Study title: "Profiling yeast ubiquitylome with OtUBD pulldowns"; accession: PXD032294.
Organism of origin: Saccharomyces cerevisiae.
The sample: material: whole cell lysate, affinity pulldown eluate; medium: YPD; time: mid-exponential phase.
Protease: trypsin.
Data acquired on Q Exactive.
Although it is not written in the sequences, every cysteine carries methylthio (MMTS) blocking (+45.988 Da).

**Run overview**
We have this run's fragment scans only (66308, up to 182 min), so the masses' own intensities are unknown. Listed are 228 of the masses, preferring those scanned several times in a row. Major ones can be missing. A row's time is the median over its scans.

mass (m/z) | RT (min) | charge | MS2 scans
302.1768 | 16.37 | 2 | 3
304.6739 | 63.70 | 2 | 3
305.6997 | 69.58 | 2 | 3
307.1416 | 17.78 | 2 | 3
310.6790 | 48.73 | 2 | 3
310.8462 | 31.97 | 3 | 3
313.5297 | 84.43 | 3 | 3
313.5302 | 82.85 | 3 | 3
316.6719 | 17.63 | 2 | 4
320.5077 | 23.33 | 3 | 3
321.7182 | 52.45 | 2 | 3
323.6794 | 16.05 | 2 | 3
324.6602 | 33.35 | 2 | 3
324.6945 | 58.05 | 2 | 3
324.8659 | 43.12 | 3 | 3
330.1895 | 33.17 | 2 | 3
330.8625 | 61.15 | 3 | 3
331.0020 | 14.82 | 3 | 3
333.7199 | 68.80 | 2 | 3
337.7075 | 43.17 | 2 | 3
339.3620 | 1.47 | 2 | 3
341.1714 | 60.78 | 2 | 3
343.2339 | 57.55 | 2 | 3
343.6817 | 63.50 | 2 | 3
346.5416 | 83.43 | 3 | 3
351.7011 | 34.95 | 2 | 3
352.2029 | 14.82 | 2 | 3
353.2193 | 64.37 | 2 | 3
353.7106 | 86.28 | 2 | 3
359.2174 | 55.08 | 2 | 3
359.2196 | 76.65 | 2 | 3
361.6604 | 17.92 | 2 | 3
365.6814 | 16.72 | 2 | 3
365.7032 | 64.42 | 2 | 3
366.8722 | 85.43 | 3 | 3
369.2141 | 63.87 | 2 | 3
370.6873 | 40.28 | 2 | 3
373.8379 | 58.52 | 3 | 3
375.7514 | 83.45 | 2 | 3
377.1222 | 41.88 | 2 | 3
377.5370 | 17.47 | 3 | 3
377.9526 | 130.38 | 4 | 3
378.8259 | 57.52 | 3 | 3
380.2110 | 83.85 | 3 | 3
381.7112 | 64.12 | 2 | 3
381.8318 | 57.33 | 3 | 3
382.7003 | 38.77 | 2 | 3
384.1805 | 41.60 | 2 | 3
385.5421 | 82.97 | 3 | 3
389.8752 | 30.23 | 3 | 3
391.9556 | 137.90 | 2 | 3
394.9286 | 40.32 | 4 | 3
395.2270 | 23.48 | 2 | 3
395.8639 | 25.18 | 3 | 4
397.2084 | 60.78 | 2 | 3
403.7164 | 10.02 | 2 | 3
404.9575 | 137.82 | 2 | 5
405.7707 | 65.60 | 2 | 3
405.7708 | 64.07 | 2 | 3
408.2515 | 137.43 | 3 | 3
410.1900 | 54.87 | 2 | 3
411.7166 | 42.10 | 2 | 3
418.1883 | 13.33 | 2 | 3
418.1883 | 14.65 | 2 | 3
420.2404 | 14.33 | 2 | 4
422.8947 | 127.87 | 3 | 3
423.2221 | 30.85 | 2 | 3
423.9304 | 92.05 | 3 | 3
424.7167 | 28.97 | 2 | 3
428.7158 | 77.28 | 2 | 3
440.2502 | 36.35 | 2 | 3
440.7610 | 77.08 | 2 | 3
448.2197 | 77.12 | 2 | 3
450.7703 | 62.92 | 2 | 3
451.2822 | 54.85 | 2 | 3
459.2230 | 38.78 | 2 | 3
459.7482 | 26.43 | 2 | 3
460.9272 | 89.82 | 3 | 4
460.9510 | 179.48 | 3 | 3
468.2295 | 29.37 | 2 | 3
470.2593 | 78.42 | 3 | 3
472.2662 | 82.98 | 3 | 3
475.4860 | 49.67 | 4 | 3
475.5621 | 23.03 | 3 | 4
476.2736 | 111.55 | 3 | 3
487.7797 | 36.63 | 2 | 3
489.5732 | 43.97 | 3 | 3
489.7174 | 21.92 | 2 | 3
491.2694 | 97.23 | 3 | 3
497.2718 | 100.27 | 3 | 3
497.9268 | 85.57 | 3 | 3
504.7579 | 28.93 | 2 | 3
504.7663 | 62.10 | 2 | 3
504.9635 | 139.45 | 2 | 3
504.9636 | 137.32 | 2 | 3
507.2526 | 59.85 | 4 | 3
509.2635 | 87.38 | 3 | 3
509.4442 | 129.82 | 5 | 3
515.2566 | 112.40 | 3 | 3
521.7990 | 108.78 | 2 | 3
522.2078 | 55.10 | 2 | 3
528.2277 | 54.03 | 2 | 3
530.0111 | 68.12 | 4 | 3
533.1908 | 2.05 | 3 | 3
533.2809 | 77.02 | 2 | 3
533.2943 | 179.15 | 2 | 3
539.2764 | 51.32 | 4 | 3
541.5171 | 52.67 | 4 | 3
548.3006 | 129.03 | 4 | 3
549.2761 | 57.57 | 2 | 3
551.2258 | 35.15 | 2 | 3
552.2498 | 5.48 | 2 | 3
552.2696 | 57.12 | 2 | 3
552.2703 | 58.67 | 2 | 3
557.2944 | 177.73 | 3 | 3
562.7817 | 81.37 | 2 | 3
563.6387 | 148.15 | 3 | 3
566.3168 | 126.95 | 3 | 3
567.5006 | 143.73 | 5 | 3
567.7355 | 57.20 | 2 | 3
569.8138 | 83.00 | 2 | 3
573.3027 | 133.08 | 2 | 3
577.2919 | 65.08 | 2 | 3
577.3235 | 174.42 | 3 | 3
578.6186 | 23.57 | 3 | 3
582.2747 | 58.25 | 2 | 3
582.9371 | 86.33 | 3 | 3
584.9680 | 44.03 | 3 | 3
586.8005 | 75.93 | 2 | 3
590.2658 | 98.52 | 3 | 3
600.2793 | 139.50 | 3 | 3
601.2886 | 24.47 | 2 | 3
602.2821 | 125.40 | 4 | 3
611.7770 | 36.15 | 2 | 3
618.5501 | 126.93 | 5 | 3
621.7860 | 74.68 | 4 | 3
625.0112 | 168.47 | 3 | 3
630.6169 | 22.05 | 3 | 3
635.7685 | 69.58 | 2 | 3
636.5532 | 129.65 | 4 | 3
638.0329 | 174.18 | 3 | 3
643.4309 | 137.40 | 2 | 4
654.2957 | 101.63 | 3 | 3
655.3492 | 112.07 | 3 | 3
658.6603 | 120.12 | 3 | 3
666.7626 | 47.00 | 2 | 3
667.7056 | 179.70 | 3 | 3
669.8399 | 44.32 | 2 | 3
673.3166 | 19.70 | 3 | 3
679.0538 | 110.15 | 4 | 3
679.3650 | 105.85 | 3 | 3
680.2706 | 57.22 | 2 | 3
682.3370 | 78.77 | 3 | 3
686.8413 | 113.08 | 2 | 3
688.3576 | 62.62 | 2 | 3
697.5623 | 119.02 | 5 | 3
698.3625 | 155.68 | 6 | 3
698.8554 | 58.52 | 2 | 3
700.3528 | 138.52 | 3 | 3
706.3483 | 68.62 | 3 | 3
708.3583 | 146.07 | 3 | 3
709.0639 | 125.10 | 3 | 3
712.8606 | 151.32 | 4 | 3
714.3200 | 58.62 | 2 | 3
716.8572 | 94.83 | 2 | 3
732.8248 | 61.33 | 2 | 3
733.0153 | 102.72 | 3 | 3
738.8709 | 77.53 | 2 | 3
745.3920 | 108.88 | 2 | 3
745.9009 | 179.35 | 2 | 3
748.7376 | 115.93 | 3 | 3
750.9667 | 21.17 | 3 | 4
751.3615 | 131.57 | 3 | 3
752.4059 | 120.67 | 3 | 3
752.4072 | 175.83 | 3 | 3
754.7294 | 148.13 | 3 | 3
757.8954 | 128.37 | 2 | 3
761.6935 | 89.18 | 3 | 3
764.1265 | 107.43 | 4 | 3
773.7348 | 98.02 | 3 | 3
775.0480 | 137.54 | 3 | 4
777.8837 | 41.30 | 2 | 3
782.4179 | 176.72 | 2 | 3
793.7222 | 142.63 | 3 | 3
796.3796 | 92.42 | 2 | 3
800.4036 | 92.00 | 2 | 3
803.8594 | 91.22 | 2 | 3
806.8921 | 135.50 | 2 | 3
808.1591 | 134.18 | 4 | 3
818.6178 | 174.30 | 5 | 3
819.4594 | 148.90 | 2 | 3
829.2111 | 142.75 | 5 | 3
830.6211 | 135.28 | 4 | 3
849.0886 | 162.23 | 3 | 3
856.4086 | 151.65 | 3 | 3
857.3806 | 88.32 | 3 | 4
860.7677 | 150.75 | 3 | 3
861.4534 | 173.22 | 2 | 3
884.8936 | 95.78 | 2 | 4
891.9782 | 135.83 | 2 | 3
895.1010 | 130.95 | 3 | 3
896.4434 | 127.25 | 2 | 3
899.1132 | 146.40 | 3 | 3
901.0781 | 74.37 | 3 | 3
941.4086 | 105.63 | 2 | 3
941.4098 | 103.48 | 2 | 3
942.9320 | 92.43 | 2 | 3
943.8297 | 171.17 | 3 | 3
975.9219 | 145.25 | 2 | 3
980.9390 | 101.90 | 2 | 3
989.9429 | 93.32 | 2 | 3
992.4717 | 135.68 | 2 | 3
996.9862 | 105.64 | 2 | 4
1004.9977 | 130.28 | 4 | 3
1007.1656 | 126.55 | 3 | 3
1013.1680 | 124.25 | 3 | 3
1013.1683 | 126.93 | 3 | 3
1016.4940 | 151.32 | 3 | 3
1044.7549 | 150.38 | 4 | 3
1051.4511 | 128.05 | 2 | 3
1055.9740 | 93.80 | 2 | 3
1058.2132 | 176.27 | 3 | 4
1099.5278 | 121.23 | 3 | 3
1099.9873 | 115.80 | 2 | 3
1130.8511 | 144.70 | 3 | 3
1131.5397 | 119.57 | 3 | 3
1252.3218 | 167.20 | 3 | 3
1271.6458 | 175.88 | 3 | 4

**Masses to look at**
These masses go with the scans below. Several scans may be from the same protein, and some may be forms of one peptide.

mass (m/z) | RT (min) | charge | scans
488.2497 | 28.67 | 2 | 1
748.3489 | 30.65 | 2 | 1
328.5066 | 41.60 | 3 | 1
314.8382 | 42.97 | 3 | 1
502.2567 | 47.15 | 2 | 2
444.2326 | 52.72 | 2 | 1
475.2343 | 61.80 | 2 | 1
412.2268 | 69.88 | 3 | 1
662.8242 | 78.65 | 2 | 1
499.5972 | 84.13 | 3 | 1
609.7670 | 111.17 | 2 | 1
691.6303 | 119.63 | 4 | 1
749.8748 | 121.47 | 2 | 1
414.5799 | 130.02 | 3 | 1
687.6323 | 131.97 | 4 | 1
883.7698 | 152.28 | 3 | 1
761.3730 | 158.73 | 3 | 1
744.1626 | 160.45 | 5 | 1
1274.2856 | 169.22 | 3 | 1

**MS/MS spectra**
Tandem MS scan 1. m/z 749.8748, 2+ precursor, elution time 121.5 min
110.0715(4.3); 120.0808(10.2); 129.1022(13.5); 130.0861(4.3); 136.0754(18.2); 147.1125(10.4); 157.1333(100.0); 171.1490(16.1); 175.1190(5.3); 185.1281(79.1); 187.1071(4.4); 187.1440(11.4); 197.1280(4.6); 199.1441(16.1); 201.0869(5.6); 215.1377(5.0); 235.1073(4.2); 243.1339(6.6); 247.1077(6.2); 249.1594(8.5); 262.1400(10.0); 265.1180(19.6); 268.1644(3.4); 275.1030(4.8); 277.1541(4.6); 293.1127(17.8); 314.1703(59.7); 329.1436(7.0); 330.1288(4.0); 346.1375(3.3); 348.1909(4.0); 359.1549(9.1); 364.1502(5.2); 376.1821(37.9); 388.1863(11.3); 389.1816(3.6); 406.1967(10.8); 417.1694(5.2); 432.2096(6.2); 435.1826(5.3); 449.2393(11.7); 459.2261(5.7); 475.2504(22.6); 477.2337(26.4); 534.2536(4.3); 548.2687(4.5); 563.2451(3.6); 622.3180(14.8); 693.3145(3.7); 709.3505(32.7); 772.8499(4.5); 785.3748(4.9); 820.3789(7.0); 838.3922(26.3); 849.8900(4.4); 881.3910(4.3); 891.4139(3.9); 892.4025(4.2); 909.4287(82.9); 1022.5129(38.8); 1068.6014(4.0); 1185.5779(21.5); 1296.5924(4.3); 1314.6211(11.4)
Candidate: AIEYIAESFVNDK
Assignment confidence: almost certain, 99%
From: Deoxyhypusine hydroxylase (LIA1, P47120)
Peak annotations: 157.13 is a(2); 909.43 is y(8); 185.13 is b(2); 314.17 is b(3); 1022.51 is y(9); 376.18 is y(3); 709.35 is y(6); 477.23 is b(4); 838.39 is y(7); 475.25 is y(4); 1185.58 is y(10); 265.12 is internal EY-CO; 136.08 is immonium Y; 293.11 is internal EY; 622.32 is y(5); 129.10 is y(1)-H2O; 449.24 is a(4); 1314.62 is y(11); 388.19 is internal IEY-H2O; 406.20 is internal IEY; 147.11 is y(1); 120.08 is immonium F; 262.14 is y(2); 359.15 is y(3)-NH3; 249.16 is internal YI-CO; 329.14 is internal VND; 820.38 is y(7)-H2O; 243.13 is internal IE; 459.23 is b(4)-H2O; 201.09 is internal AE; 364.15 is internal ESF; 215.14 is internal IE-CO; 275.10 is internal EY-H2O; 277.15 is internal YI; 130.09 is y(1)-NH3; 892.40 is y(8)-NH3; 235.11 is internal SF; 348.19 is internal YIA; 891.41 is y(8)-H2O; 346.14 is internal ESF-H2O

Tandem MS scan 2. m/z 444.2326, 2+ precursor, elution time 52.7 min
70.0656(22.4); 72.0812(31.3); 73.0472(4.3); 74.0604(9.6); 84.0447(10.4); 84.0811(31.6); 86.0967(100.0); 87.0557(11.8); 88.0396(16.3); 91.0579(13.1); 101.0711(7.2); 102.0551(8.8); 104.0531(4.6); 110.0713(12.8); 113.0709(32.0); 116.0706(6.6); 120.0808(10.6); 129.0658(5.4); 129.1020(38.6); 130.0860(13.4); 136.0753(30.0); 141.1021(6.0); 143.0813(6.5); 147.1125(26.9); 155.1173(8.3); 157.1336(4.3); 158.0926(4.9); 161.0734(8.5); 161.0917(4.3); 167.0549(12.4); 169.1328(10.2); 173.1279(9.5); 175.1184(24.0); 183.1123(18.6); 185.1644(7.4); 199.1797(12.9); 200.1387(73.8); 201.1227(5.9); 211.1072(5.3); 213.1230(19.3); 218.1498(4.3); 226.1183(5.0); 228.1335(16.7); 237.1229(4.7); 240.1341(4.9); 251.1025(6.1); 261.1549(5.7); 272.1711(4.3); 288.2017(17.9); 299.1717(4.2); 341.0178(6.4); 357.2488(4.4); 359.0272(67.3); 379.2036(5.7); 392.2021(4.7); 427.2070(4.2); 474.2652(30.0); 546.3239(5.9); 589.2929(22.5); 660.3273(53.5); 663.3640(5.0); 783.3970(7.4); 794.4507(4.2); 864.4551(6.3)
Candidate: NLADGEIR
Assignment confidence: almost certain, 99%
From: Phospholipid-transporting ATPase DNF1 (DNF1, P32660)
Peak annotations: 86.10 is immonium L/I; 200.14 is a(2); 660.33 is y(6); 474.27 is y(4); 175.12 is y(1); 589.29 is y(5); 288.20 is y(2); 228.13 is b(2); 88.04 is immonium D; 87.06 is a(1); 84.04 is immonium E-H2O; 102.06 is immonium E; 211.11 is b(2)-NH3; 158.09 is y(1)-NH3; 299.17 is b(3)

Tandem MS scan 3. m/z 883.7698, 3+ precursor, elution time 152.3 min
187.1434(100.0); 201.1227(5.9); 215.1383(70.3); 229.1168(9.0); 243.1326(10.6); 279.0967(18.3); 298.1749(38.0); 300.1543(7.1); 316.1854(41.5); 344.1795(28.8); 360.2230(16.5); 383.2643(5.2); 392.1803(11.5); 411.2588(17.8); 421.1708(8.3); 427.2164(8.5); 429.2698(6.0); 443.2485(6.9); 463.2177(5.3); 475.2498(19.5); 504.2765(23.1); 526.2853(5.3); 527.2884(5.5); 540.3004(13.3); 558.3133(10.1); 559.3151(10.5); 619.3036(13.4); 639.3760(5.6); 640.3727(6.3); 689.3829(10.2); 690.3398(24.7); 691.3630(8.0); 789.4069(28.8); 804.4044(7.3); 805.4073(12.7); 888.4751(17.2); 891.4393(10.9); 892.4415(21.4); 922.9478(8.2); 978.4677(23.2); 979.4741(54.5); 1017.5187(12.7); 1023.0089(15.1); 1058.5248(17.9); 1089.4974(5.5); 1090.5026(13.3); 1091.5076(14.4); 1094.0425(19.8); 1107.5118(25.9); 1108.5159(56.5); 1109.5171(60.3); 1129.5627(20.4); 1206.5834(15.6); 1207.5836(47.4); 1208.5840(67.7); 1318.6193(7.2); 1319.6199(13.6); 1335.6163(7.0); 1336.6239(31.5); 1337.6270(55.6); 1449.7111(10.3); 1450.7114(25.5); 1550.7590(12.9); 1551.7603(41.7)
Candidate: YDIAAASLANREDELEVVADSIER
Assignment confidence: almost certain, 99%
From: Phospholipid-transporting ATPase DNF1 (DNF1, P32660)
Peak annotations: 1108.52 is b(21)-NH3^2+; 789.41 is y(7); 690.34 is y(6); 504.28 is y(4); 1129.56 is y(21)^2+; 1094.04 is y(20)^2+; 279.10 is b(2); 1058.52 is y(19)^2+; 888.48 is y(8); 1023.01 is y(18)^2+; 619.30 is y(5); 805.41 is b(8); 1017.52 is y(9); 392.18 is b(3); 922.95 is y(16)^2+; 300.15 is internal DIA; 463.22 is b(4)

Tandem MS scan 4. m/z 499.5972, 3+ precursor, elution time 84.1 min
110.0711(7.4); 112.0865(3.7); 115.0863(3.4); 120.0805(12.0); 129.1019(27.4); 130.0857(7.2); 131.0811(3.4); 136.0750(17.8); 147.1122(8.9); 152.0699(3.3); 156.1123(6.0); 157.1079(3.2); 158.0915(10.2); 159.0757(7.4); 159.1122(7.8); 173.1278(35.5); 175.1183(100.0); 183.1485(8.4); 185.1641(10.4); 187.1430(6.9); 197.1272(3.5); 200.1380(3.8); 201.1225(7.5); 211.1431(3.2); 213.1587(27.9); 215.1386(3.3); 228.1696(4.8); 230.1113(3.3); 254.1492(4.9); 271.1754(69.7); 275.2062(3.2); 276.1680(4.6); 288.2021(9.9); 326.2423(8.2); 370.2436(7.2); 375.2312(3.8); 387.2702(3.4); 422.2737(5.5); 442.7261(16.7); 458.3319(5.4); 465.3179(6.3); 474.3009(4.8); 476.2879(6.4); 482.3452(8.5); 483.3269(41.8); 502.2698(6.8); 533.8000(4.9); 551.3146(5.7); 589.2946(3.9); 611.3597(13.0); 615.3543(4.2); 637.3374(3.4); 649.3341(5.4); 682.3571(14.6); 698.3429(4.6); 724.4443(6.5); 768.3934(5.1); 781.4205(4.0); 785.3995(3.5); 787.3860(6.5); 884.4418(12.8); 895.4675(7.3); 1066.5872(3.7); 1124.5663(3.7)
Candidate: TGTLTQNVMEFKK
Assignment confidence: highly likely, 90%
From: Phospholipid-transporting ATPase DNF1 (DNF1, P32660) (or a close relative)
Peak annotations: 129.10 is y(1)-H2O; 682.36 is y(5); 120.08 is immonium F; 147.11 is y(1); 159.08 is b(2); 895.47 is y(7); 130.09 is y(1)-NH3; 551.31 is y(4); 422.27 is y(3); 698.34 is b(7)-H2O; 781.42 is y(6); 1124.57 is y(9); 131.08 is a(2); 275.21 is y(2)

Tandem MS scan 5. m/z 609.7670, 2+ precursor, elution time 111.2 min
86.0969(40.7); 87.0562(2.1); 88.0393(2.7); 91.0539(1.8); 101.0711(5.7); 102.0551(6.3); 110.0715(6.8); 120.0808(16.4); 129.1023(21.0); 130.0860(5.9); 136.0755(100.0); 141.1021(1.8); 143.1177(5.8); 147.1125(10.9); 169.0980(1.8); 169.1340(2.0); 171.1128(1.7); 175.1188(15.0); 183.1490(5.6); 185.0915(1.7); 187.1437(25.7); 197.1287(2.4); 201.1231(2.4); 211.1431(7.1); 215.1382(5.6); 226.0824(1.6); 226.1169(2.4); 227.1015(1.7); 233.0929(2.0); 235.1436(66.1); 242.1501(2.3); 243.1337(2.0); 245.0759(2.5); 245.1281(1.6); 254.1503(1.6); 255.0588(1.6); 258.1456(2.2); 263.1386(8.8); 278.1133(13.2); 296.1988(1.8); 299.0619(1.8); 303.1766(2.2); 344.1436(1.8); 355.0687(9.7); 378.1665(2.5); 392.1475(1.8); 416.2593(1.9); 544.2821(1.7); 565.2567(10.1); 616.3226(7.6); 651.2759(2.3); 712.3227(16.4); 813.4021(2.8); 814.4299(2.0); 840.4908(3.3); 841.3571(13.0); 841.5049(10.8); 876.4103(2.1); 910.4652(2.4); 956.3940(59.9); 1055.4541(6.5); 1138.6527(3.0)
Candidate: YVDEFCLQR
Assignment confidence: almost certain, 99%
From: Uncharacterized protein YOL098C (YOL098C, Q12496)
Peak annotations: 136.08 is immonium Y; 235.14 is a(2); 956.39 is y(7); 86.10 is immonium L/I; 120.08 is immonium F; 712.32 is y(5); 175.12 is y(1); 841.36 is y(6); 565.26 is y(4); 263.14 is b(2); 1055.45 is y(8); 102.06 is immonium E; 101.07 is immonium Q; 88.04 is immonium D; 378.17 is b(3); 245.08 is internal DE; 242.15 is internal LQ; 303.18 is y(2); 416.26 is y(3); 344.14 is internal VDE; 245.13 is b(2)-H2O

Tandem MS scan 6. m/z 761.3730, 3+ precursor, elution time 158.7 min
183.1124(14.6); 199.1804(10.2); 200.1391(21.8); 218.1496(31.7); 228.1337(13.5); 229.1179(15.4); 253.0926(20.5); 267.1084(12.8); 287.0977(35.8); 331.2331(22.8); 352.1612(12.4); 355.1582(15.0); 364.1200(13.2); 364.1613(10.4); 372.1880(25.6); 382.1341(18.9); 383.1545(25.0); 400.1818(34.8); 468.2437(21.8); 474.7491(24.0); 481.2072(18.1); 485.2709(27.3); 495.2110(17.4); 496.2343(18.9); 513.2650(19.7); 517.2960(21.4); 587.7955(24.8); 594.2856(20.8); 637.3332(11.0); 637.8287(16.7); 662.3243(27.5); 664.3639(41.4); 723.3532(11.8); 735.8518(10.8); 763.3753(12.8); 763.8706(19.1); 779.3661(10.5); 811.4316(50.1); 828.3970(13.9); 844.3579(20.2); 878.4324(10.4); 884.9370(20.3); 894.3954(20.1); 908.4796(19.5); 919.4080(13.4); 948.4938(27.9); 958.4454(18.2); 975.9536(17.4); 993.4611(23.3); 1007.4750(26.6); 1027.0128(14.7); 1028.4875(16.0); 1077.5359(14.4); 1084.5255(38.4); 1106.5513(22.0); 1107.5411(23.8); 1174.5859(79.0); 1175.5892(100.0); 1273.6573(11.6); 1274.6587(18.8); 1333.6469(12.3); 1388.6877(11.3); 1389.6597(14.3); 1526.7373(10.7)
Candidate: ILDEESNVETMLSFEEVVAK
Assignment confidence: less likely, 35%
From: Uncharacterized protein YOL098C (YOL098C, Q12496), if the peptide is right
Peak annotations: 218.15 is y(2); 200.14 is y(2)-H2O; 908.48 is y(8); 1028.49 is y(18)^2+; 199.18 is a(2)

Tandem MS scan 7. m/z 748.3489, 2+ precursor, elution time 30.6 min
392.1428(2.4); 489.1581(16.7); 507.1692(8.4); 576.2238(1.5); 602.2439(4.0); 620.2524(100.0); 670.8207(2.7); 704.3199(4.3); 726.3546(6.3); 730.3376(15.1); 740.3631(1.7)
Candidate: no peptide assigned

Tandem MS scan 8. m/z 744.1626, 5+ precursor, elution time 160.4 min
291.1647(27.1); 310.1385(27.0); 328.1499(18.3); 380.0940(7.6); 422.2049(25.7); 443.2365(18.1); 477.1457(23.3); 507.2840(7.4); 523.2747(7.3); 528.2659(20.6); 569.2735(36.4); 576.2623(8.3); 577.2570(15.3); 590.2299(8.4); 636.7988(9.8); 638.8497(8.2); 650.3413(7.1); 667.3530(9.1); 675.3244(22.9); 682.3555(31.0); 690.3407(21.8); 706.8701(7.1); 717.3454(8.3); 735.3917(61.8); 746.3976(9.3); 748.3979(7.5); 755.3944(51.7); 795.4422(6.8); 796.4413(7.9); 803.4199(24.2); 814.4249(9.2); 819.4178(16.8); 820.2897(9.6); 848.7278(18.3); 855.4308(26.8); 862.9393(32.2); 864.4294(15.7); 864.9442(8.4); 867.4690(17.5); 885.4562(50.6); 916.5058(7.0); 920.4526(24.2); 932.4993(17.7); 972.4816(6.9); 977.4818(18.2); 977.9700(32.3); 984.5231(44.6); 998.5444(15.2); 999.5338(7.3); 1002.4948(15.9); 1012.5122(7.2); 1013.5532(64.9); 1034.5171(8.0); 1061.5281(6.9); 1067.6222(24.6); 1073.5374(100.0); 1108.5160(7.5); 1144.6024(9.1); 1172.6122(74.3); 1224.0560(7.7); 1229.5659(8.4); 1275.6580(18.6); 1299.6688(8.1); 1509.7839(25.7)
Candidate: TSPLVHGYFAVPTECLNDSGAPHTLEHLIFMGSK at M+2
Assignment confidence: highly likely, 95%
From: Uncharacterized protein YOL098C (YOL098C, Q12496)
Peak annotations: 1073.54 is b(10); 1172.61 is b(11); 755.39 is y(13)^2+; 569.27 is y(5); 862.94 is y(16)^2+; 682.36 is y(6); 291.16 is y(3); 310.14 is internal PTE-H2O; 855.43 is b(8); 422.20 is y(4); 1509.78 is y(13); 920.45 is y(17)^2+; 477.15 is internal PTEC; 528.27 is b(10)-H2O^2+; 1275.66 is y(11); 328.15 is internal PTE; 977.48 is y(18)^2+; 932.50 is y(8); 819.42 is y(15)^2+; 1002.49 is b(9); 746.40 is y(13)-H2O^2+; 667.35 is internal PLVHGY; 1144.60 is a(11); 590.23 is internal PTECL; 796.44 is y(7) iso1; 380.09 is internal TEC; 1108.52 is y(20)^2+; 706.87 is y(12)^2+; 795.44 is y(7)

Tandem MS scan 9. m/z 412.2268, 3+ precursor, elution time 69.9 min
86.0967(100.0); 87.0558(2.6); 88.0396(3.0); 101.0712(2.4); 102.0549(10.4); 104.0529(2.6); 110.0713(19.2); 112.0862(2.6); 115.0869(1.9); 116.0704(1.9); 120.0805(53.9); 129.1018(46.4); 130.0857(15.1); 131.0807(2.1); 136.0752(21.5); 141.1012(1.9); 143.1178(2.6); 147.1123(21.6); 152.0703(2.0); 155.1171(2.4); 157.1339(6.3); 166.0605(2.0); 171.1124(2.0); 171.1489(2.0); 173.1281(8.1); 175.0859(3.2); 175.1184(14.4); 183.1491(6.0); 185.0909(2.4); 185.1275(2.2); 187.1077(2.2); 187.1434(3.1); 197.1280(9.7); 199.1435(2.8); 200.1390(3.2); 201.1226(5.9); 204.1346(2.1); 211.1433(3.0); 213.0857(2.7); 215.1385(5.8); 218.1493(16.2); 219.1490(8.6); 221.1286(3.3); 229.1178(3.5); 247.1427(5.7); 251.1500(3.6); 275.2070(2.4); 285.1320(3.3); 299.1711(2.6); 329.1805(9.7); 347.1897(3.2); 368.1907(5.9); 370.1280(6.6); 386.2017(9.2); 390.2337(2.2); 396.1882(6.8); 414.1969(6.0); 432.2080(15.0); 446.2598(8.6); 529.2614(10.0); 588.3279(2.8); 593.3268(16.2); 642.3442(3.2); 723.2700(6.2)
Candidate: KSTDPLFVEAK
Assignment confidence: almost certain, 99%
From: Uncharacterized protein YOL098C (YOL098C, Q12496)
Peak annotations: 86.10 is immonium L/I; 120.08 is immonium F; 129.10 is y(1)-H2O; 147.11 is y(1); 593.33 is y(5); 218.15 is y(2); 130.09 is y(1)-NH3; 432.21 is b(4); 102.05 is immonium E; 529.26 is b(5); 329.18 is y(3)-H2O; 386.20 is b(7)-H2O^2+; 219.15 is internal FV-CO; 446.26 is y(4); 183.15 is internal PL-CO; 414.20 is b(4)-H2O; 201.12 is y(2)-NH3; 247.14 is internal FV; 229.12 is internal VE; 642.34 is b(6); 347.19 is y(3); 200.14 is y(2)-H2O; 88.04 is immonium D; 211.14 is internal PL; 213.09 is internal DP; 299.17 is b(3)-H2O; 185.09 is internal DP-CO

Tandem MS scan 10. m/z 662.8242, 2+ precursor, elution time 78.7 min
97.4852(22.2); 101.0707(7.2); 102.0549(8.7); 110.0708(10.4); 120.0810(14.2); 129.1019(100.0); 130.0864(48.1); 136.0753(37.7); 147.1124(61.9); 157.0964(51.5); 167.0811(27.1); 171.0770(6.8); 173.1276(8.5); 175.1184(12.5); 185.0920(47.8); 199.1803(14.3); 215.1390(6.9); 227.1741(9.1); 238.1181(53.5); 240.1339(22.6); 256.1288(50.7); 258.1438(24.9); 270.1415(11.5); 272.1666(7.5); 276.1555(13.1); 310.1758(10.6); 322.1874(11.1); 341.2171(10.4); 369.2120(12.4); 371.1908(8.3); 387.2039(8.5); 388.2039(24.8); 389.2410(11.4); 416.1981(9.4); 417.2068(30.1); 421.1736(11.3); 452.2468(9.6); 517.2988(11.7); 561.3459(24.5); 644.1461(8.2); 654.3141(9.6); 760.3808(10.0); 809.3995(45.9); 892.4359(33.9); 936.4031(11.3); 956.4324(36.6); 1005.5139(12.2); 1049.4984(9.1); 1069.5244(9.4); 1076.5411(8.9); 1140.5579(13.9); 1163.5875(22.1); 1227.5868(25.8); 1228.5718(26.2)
Candidate: PSALM[+15.9949]YEQLEK
Assignment confidence: almost certain, 99%
From: Uncharacterized protein YOL098C (YOL098C, Q12496)
Peak annotations: 129.10 is y(1)-H2O; 147.11 is y(1); 238.12 is b(3)-H2O; 157.10 is a(2); 256.13 is b(3); 130.09 is y(1)-NH3; 185.09 is b(2); 809.40 is y(6); 136.08 is immonium Y; 956.43 is y(7); 892.44 is y(7)-CH4SO; 167.08 is b(2)-H2O; 1227.59 is y(10); 258.14 is y(2)-H2O; 1163.59 is y(10)-CH4SO; 1140.56 is y(9); 276.16 is y(2); 369.21 is b(4); 517.30 is y(4); 389.24 is y(3); 936.40 is b(8); 421.17 is internal YEQ; 341.22 is a(4); 452.25 is b(5)-CH4SO; 654.31 is precursor-NH3^2+; 1069.52 is y(8); 1049.50 is b(9); 102.05 is immonium E; 371.19 is internal EQL; 101.07 is immonium Q

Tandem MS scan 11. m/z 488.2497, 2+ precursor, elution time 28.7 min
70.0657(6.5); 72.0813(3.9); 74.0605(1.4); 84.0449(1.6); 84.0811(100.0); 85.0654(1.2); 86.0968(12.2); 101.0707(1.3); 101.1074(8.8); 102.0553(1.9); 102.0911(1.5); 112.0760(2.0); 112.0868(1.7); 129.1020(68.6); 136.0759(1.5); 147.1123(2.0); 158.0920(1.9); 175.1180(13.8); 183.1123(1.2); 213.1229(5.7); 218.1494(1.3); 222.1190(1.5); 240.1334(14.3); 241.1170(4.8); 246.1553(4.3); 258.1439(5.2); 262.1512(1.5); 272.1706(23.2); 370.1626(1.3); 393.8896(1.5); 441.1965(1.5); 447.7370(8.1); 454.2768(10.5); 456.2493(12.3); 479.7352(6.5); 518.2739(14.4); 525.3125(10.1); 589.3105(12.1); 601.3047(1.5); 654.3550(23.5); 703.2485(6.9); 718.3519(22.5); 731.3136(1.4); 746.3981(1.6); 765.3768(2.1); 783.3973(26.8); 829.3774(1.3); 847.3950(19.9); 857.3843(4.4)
Candidate: KEEAPM[+15.9949]VR
Assignment confidence: almost certain, 99%
From: Deoxyhypusine hydroxylase (LIA1, P47120)
Peak annotations: 84.08 is immonium K-NH3; 783.40 is y(7)-CH4SO; 654.36 is y(6)-CH4SO; 718.35 is y(6); 847.40 is y(7); 518.27 is y(4); 240.13 is b(2)-H2O; 175.12 is y(1); 456.25 is precursor-CH4SO^2+; 589.31 is y(5); 454.28 is y(4)-CH4SO; 525.31 is y(5)-CH4SO; 101.11 is a(1); 70.07 is immonium P; 479.74 is precursor-NH3^2+; 258.14 is b(2); 241.12 is b(2)-NH3; 72.08 is immonium V; 102.06 is immonium E; 158.09 is y(1)-NH3; 112.09 is immonium R-NH3; 84.04 is immonium E-H2O; 441.20 is b(4)-NH3; 829.38 is y(7)-H2O; 370.16 is b(3)-NH3

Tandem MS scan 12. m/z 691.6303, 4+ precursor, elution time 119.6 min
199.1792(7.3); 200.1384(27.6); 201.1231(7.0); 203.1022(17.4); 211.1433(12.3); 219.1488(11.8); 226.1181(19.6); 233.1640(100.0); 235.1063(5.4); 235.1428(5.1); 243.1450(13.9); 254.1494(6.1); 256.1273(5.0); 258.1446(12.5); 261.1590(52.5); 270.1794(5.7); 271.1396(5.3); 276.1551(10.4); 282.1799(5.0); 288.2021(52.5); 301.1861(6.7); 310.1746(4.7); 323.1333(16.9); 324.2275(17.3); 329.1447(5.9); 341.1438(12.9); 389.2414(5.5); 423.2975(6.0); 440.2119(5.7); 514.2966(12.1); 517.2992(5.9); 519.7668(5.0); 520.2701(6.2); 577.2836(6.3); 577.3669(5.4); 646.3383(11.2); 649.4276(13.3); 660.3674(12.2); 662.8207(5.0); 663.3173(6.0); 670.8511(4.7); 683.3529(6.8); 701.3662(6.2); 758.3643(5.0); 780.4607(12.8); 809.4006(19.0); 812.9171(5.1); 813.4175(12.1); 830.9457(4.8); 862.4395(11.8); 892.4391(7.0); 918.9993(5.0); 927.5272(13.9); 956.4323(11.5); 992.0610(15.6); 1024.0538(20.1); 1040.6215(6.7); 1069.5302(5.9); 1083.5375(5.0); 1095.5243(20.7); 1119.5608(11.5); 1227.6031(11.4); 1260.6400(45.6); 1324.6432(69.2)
Against scan 10, the neutral mass is about 1438.86 Da heavier. Recurring here: that scan's y(2), y(3), y(4), y(6), y(7), y(8) and y(10).
Candidate: IFVDNKPIIVTAKPSALM[+15.9949]YEQLEK
Assignment confidence: almost certain, 99%
From: Uncharacterized protein YOL098C (YOL098C, Q12496)
Peak annotations: 233.16 is a(2); 1324.64 is y(11); 261.16 is b(2); 1260.64 is y(11)-CH4SO; 200.14 is internal AK; 1024.05 is y(18)^2+; 809.40 is y(6); 324.23 is internal PII; 992.06 is y(18)-CH4SO^2+; 927.53 is b(8); 243.15 is b(2)-H2O; 258.14 is y(2)-H2O; 211.14 is internal PI; 862.44 is y(15)^2+; 956.43 is y(7); 1227.60 is y(10); 646.34 is y(5); 276.16 is y(2); 201.12 is internal VT; 892.44 is y(7)-CH4SO; 301.19 is internal TAK; 1040.62 is b(9); 423.30 is internal PIIV; 663.32 is y(11)^2+ iso1; 1069.53 is y(8); 329.14 is internal VDN; 517.30 is y(4); 389.24 is y(3); 812.92 is y(14)^2+; 919.00 is y(16)^2+; 256.13 is internal PSA; 662.82 is y(11)^2+

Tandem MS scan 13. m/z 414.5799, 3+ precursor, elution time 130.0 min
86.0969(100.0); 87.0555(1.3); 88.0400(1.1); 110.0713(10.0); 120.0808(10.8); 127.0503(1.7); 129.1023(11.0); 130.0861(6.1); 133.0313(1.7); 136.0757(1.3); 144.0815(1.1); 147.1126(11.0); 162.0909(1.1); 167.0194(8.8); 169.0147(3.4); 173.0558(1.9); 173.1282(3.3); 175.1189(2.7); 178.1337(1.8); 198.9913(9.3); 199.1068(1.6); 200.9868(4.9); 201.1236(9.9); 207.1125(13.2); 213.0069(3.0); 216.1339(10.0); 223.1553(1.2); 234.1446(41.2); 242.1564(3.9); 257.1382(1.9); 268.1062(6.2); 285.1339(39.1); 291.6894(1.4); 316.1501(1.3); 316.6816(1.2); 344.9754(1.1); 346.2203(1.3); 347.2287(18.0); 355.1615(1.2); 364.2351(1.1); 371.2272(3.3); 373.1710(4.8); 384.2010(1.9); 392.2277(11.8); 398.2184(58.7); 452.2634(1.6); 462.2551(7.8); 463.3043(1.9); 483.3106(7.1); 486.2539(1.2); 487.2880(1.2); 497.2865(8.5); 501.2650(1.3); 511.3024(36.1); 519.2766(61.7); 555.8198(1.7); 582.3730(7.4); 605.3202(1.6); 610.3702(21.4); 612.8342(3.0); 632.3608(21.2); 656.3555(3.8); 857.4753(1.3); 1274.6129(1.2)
Candidate: FHILVLGDISK
Assignment confidence: almost certain, 99%
From: Uncharacterized protein YOL098C (YOL098C, Q12496)
Peak annotations: 86.10 is immonium L/I; 519.28 is y(5); 398.22 is b(3); 234.14 is y(2); 285.13 is b(2); 511.30 is b(4); 610.37 is b(5); 632.36 is y(6); 347.23 is y(3); 147.11 is y(1); 129.10 is y(1)-H2O; 120.08 is immonium F; 110.07 is immonium H; 216.13 is y(2)-H2O; 201.12 is internal IS; 462.26 is y(4); 582.37 is a(5); 483.31 is a(4); 130.09 is y(1)-NH3; 373.17 is internal GDIS; 173.13 is internal IS-CO; 257.14 is a(2); 463.30 is internal HILV; 173.06 is internal GD; 316.15 is internal DIS; 501.27 is y(5)-H2O; 316.68 is y(6)^2+; 88.04 is immonium D; 364.24 is internal HIL

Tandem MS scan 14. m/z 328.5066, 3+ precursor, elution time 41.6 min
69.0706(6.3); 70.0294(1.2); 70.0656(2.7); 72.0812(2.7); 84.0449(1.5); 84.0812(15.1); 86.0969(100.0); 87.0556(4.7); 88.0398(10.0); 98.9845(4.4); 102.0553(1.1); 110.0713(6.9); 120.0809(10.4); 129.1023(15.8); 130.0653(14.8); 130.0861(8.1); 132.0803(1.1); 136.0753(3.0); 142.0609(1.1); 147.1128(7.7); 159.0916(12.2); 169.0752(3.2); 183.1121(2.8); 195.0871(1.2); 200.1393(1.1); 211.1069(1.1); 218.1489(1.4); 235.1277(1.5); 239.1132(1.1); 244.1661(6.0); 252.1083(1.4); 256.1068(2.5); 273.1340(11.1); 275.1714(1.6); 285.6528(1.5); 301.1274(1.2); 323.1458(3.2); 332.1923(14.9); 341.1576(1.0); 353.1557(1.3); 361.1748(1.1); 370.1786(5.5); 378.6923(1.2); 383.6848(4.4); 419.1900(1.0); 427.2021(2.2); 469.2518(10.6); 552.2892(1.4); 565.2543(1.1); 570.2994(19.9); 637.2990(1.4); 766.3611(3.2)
Candidate: INWTHGGAK
Assignment confidence: almost certain, 99%
From: Deoxyhypusine hydroxylase (LIA1, P47120)
Peak annotations: 86.10 is immonium L/I; 570.30 is y(6); 129.10 is y(1)-H2O; 84.08 is immonium K-NH3; 332.19 is y(4); 159.09 is immonium W; 273.13 is internal NW-CO; 469.25 is y(5); 130.09 is y(1)-NH3; 147.11 is y(1); 110.07 is immonium H; 370.18 is y(7)-NH3^2+; 87.06 is immonium N; 383.68 is b(7)^2+; 323.15 is internal HGGA; 766.36 is b(7); 427.20 is y(8)-NH3^2+; 275.17 is y(3); 285.65 is y(6)^2+; 235.13 is y(5)^2+; 552.29 is y(6)-H2O; 252.11 is internal HGG; 218.15 is y(2); 353.16 is internal THGG; 378.69 is y(7)^2+; 195.09 is internal HG; 301.13 is internal NW; 200.14 is a(2); 239.11 is internal TH; 211.11 is b(2)-NH3

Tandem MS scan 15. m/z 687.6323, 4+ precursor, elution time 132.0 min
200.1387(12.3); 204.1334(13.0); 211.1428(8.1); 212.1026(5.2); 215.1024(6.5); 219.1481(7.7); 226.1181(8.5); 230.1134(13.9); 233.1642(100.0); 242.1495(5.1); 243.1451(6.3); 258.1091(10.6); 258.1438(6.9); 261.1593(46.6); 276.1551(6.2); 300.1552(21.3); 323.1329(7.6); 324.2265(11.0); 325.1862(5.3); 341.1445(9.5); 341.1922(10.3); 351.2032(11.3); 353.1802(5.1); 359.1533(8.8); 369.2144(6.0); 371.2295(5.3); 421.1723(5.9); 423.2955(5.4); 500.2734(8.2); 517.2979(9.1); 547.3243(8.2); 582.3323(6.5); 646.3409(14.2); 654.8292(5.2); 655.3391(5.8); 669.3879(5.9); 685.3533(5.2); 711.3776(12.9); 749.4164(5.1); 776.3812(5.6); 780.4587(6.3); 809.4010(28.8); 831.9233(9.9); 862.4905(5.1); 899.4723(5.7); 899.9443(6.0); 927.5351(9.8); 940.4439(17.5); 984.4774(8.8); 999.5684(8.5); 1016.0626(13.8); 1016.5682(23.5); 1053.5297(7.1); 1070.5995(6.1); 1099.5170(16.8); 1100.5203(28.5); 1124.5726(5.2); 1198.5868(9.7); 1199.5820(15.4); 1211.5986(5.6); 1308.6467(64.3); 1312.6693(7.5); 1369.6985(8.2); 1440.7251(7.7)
Relative to scan 12, this peptide measures about 15.99 Da lighter. The peaks in common include scan 12's b(2), b(8), y(2), y(4), y(5) and y(6). Shifted by that mass, divided by the ion's charge: scan 12's y(7) to 940.44, y(8) to 1053.53, y(10) to 1211.60, y(11) to 1308.65, y(11)^2+ to 654.83.
Candidate: IFVDNKPIIVTAKPSALMYEQLEK
Assignment confidence: almost certain, 99%
From: Uncharacterized protein YOL098C (YOL098C, Q12496)
Peak annotations: 233.16 is a(2); 1308.65 is y(11); 261.16 is b(2); 809.40 is y(6); 1016.57 is y(18)^2+ iso1; 940.44 is y(7); 646.34 is y(5); 230.11 is internal EQ-CO; 1016.06 is y(18)^2+; 200.14 is internal AK; 324.23 is internal PII; 258.11 is internal EQ; 927.54 is b(8); 517.30 is y(4); 500.27 is y(4)-NH3; 211.14 is internal PI; 1053.53 is y(8); 258.14 is y(2)-H2O; 215.10 is internal VD; 243.15 is internal NK; 276.16 is y(2); 369.21 is internal PSAL; 421.17 is internal YEQ; 1211.60 is y(10); 423.30 is internal PIIV; 371.23 is y(3)-H2O; 654.83 is y(11)^2+; 1124.57 is y(9); 242.15 is internal QL

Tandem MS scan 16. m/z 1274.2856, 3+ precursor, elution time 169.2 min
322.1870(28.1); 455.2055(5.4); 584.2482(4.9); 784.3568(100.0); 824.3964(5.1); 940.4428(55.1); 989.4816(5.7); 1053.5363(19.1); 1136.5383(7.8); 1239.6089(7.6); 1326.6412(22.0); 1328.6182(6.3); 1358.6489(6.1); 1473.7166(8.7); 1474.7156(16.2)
Candidate: DKVTESTVEFPELDESQGELLFSWIGVPYSDFR at M+1
Assignment confidence: highly likely, 90%
From: Uncharacterized protein YOL098C (YOL098C, Q12496)
Peak annotations: 784.36 is y(6); 940.44 is y(8); 322.19 is y(2); 1326.64 is y(11); 1053.54 is y(9); 1474.72 is y(12) iso1; 1473.72 is y(12); 1136.54 is b(10); 1239.61 is y(10); 989.48 is b(9)

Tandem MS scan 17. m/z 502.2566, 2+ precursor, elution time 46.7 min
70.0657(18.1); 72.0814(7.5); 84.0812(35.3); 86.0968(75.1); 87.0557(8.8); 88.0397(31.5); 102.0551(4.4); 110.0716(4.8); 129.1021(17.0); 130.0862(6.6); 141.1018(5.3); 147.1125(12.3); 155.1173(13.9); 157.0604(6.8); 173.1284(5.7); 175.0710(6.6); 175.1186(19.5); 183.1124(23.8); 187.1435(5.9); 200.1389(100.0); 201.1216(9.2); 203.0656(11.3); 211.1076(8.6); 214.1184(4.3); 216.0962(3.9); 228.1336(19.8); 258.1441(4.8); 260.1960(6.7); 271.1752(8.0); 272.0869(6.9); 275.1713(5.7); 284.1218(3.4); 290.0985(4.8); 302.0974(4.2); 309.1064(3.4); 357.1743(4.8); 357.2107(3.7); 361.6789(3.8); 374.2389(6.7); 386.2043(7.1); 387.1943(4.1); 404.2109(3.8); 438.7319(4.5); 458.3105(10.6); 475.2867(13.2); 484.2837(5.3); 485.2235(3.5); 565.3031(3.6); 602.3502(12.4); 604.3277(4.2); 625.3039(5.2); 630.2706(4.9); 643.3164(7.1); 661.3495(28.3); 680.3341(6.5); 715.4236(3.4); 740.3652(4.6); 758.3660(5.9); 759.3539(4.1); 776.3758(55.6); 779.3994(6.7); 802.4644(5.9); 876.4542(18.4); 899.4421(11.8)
Candidate: NLDGETNLK
Assignment confidence: almost certain, 99%
From: Phospholipid-transporting ATPase DNF1 (DNF1, P32660) (or a close relative)
Peak annotations: 200.14 is a(2); 86.10 is immonium L/I; 776.38 is y(7); 84.08 is immonium K-NH3; 88.04 is immonium D; 661.35 is y(6); 228.13 is b(2); 129.10 is y(1)-H2O; 475.29 is y(4); 147.11 is y(1); 87.06 is a(1); 211.11 is b(2)-NH3; 374.24 is y(3); 260.20 is y(2); 130.09 is y(1)-NH3; 758.37 is y(7)-H2O; 630.27 is b(6); 102.06 is immonium E; 302.10 is internal DGE; 604.33 is y(5); 759.35 is y(7)-NH3; 216.10 is internal TN; 357.21 is y(3)-NH3

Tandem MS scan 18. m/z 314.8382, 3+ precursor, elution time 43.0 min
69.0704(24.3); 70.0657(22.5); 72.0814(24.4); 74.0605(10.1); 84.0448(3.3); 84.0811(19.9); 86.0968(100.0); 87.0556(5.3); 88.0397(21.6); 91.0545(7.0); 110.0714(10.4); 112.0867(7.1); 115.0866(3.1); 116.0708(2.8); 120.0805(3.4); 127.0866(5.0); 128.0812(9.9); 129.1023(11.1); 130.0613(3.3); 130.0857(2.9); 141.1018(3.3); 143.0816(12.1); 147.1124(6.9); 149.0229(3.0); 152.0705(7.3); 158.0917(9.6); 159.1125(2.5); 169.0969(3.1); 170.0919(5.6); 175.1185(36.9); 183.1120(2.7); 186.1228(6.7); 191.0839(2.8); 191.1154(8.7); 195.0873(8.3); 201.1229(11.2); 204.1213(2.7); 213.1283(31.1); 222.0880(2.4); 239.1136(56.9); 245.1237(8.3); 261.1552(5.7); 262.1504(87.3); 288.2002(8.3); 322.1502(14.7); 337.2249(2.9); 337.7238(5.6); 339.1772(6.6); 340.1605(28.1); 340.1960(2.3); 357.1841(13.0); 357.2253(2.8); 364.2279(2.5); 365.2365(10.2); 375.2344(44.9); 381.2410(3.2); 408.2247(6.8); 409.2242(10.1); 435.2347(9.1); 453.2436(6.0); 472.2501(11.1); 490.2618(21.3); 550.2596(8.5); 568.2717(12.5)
Candidate: THTIDLSR
Assignment confidence: almost certain, 99%
From: Uncharacterized protein YOL098C (YOL098C, Q12496)
Peak annotations: 86.10 is immonium L/I; 262.15 is y(2); 239.11 is b(2); 375.23 is y(3); 175.12 is y(1); 340.16 is b(3); 88.04 is immonium D; 490.26 is y(4); 322.15 is b(3)-H2O; 568.27 is b(5); 201.12 is internal LS; 472.25 is y(4)-H2O; 110.07 is immonium H; 74.06 is a(1); 158.09 is y(1)-NH3; 435.23 is b(4)-H2O; 550.26 is b(5)-H2O; 245.12 is y(2)-NH3; 112.09 is immonium R-NH3; 453.24 is b(4); 357.23 is y(3)-H2O; 183.11 is internal LS-H2O

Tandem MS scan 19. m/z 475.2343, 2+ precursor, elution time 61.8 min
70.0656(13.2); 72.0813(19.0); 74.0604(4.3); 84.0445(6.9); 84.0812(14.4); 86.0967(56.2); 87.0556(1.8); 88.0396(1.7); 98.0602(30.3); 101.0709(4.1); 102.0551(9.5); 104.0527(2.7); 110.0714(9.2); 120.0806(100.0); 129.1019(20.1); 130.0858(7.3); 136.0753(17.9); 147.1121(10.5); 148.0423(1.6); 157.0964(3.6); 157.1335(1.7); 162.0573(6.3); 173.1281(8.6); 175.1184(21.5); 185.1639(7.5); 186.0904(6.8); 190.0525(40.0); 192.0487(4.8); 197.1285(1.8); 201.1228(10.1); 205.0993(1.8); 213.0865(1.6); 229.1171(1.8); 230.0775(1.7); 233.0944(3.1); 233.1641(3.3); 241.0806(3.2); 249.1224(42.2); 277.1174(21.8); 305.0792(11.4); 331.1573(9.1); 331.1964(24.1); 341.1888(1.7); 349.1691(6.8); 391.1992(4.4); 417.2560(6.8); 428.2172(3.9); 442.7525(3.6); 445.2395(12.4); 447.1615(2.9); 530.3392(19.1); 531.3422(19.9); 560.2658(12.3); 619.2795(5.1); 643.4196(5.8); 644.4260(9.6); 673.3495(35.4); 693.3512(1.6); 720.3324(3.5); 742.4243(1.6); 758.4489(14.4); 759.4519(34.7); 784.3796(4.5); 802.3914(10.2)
Candidate: FEIDNPSK
Assignment confidence: almost certain, 99%
From: Uncharacterized protein YOL098C (YOL098C, Q12496)
Peak annotations: 120.08 is immonium F; 86.10 is immonium L/I; 249.12 is a(2); 673.35 is y(6); 331.20 is y(3); 277.12 is b(2); 129.10 is y(1)-H2O; 84.08 is immonium K-NH3; 70.07 is immonium P; 445.24 is y(4); 560.27 is y(5); 147.11 is y(1); 802.39 is y(7); 201.12 is internal ID-CO; 102.06 is immonium E; 130.09 is y(1)-NH3; 84.04 is immonium E-H2O; 784.38 is y(7)-H2O; 428.22 is y(4)-NH3; 229.12 is internal ID; 87.06 is immonium N; 88.04 is immonium D; 230.08 is internal DN

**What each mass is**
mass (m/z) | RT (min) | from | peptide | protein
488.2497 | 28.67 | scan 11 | KEEAPM[+15.9949]VR | LIA1
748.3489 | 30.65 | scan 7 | unknown | -
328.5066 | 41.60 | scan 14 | INWTHGGAK | LIA1
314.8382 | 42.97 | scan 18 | THTIDLSR | YOL098C
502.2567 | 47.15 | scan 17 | NLDGETNLK | DNF1 (or a close relative)
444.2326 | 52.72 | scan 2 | NLADGEIR | DNF1
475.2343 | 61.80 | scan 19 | FEIDNPSK | YOL098C
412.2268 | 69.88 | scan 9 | KSTDPLFVEAK | YOL098C
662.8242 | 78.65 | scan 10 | PSALM[+15.9949]YEQLEK | YOL098C
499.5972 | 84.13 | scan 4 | TGTLTQNVMEFKK | DNF1 (or a close relative)
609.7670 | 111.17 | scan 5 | YVDEFCLQR | YOL098C
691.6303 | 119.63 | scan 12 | IFVDNKPIIVTAKPSALM[+15.9949]YEQLEK | YOL098C
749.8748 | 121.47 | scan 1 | AIEYIAESFVNDK | LIA1
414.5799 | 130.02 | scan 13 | FHILVLGDISK | YOL098C
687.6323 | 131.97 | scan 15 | IFVDNKPIIVTAKPSALMYEQLEK | YOL098C
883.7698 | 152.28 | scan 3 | YDIAAASLANREDELEVVADSIER | DNF1
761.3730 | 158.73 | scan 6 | ILDEESNVETMLSFEEVVAK (only a guess) | YOL098C, if the peptide is right
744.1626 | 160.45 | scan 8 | TSPLVHGYFAVPTECLNDSGAPHTLEHLIFMGSK at M+2 | YOL098C
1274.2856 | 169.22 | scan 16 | DKVTESTVEFPELDESQGELLFSWIGVPYSDFR at M+1 | YOL098C

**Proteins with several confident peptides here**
- Scans 1, 11 and 14: 3 peptides of Deoxyhypusine hydroxylase (LIA1, P47120). These scans cover residues 61-73, 153-161 and 262-269 of its 325 residues.
- Scans 2, 3, 4 and 17: 4 peptides of Phospholipid-transporting ATPase DNF1 (DNF1, P32660). These scans cover residues 437-445, 489-496, 669-681 and 930-953 of its 1571 residues. 2 of the peptides could also come from a close relative.
- Scans 5, 8, 9, 10, 12, 13, 15, 16, 18 and 19: 9 peptides of Uncharacterized protein YOL098C (YOL098C, Q12496). These scans cover residues 38-71, 262-294, 366-373, 443-466, 510-517, 712-722, 757-767 and 947-955 of its 1037 residues. Scan 6 may belong here too.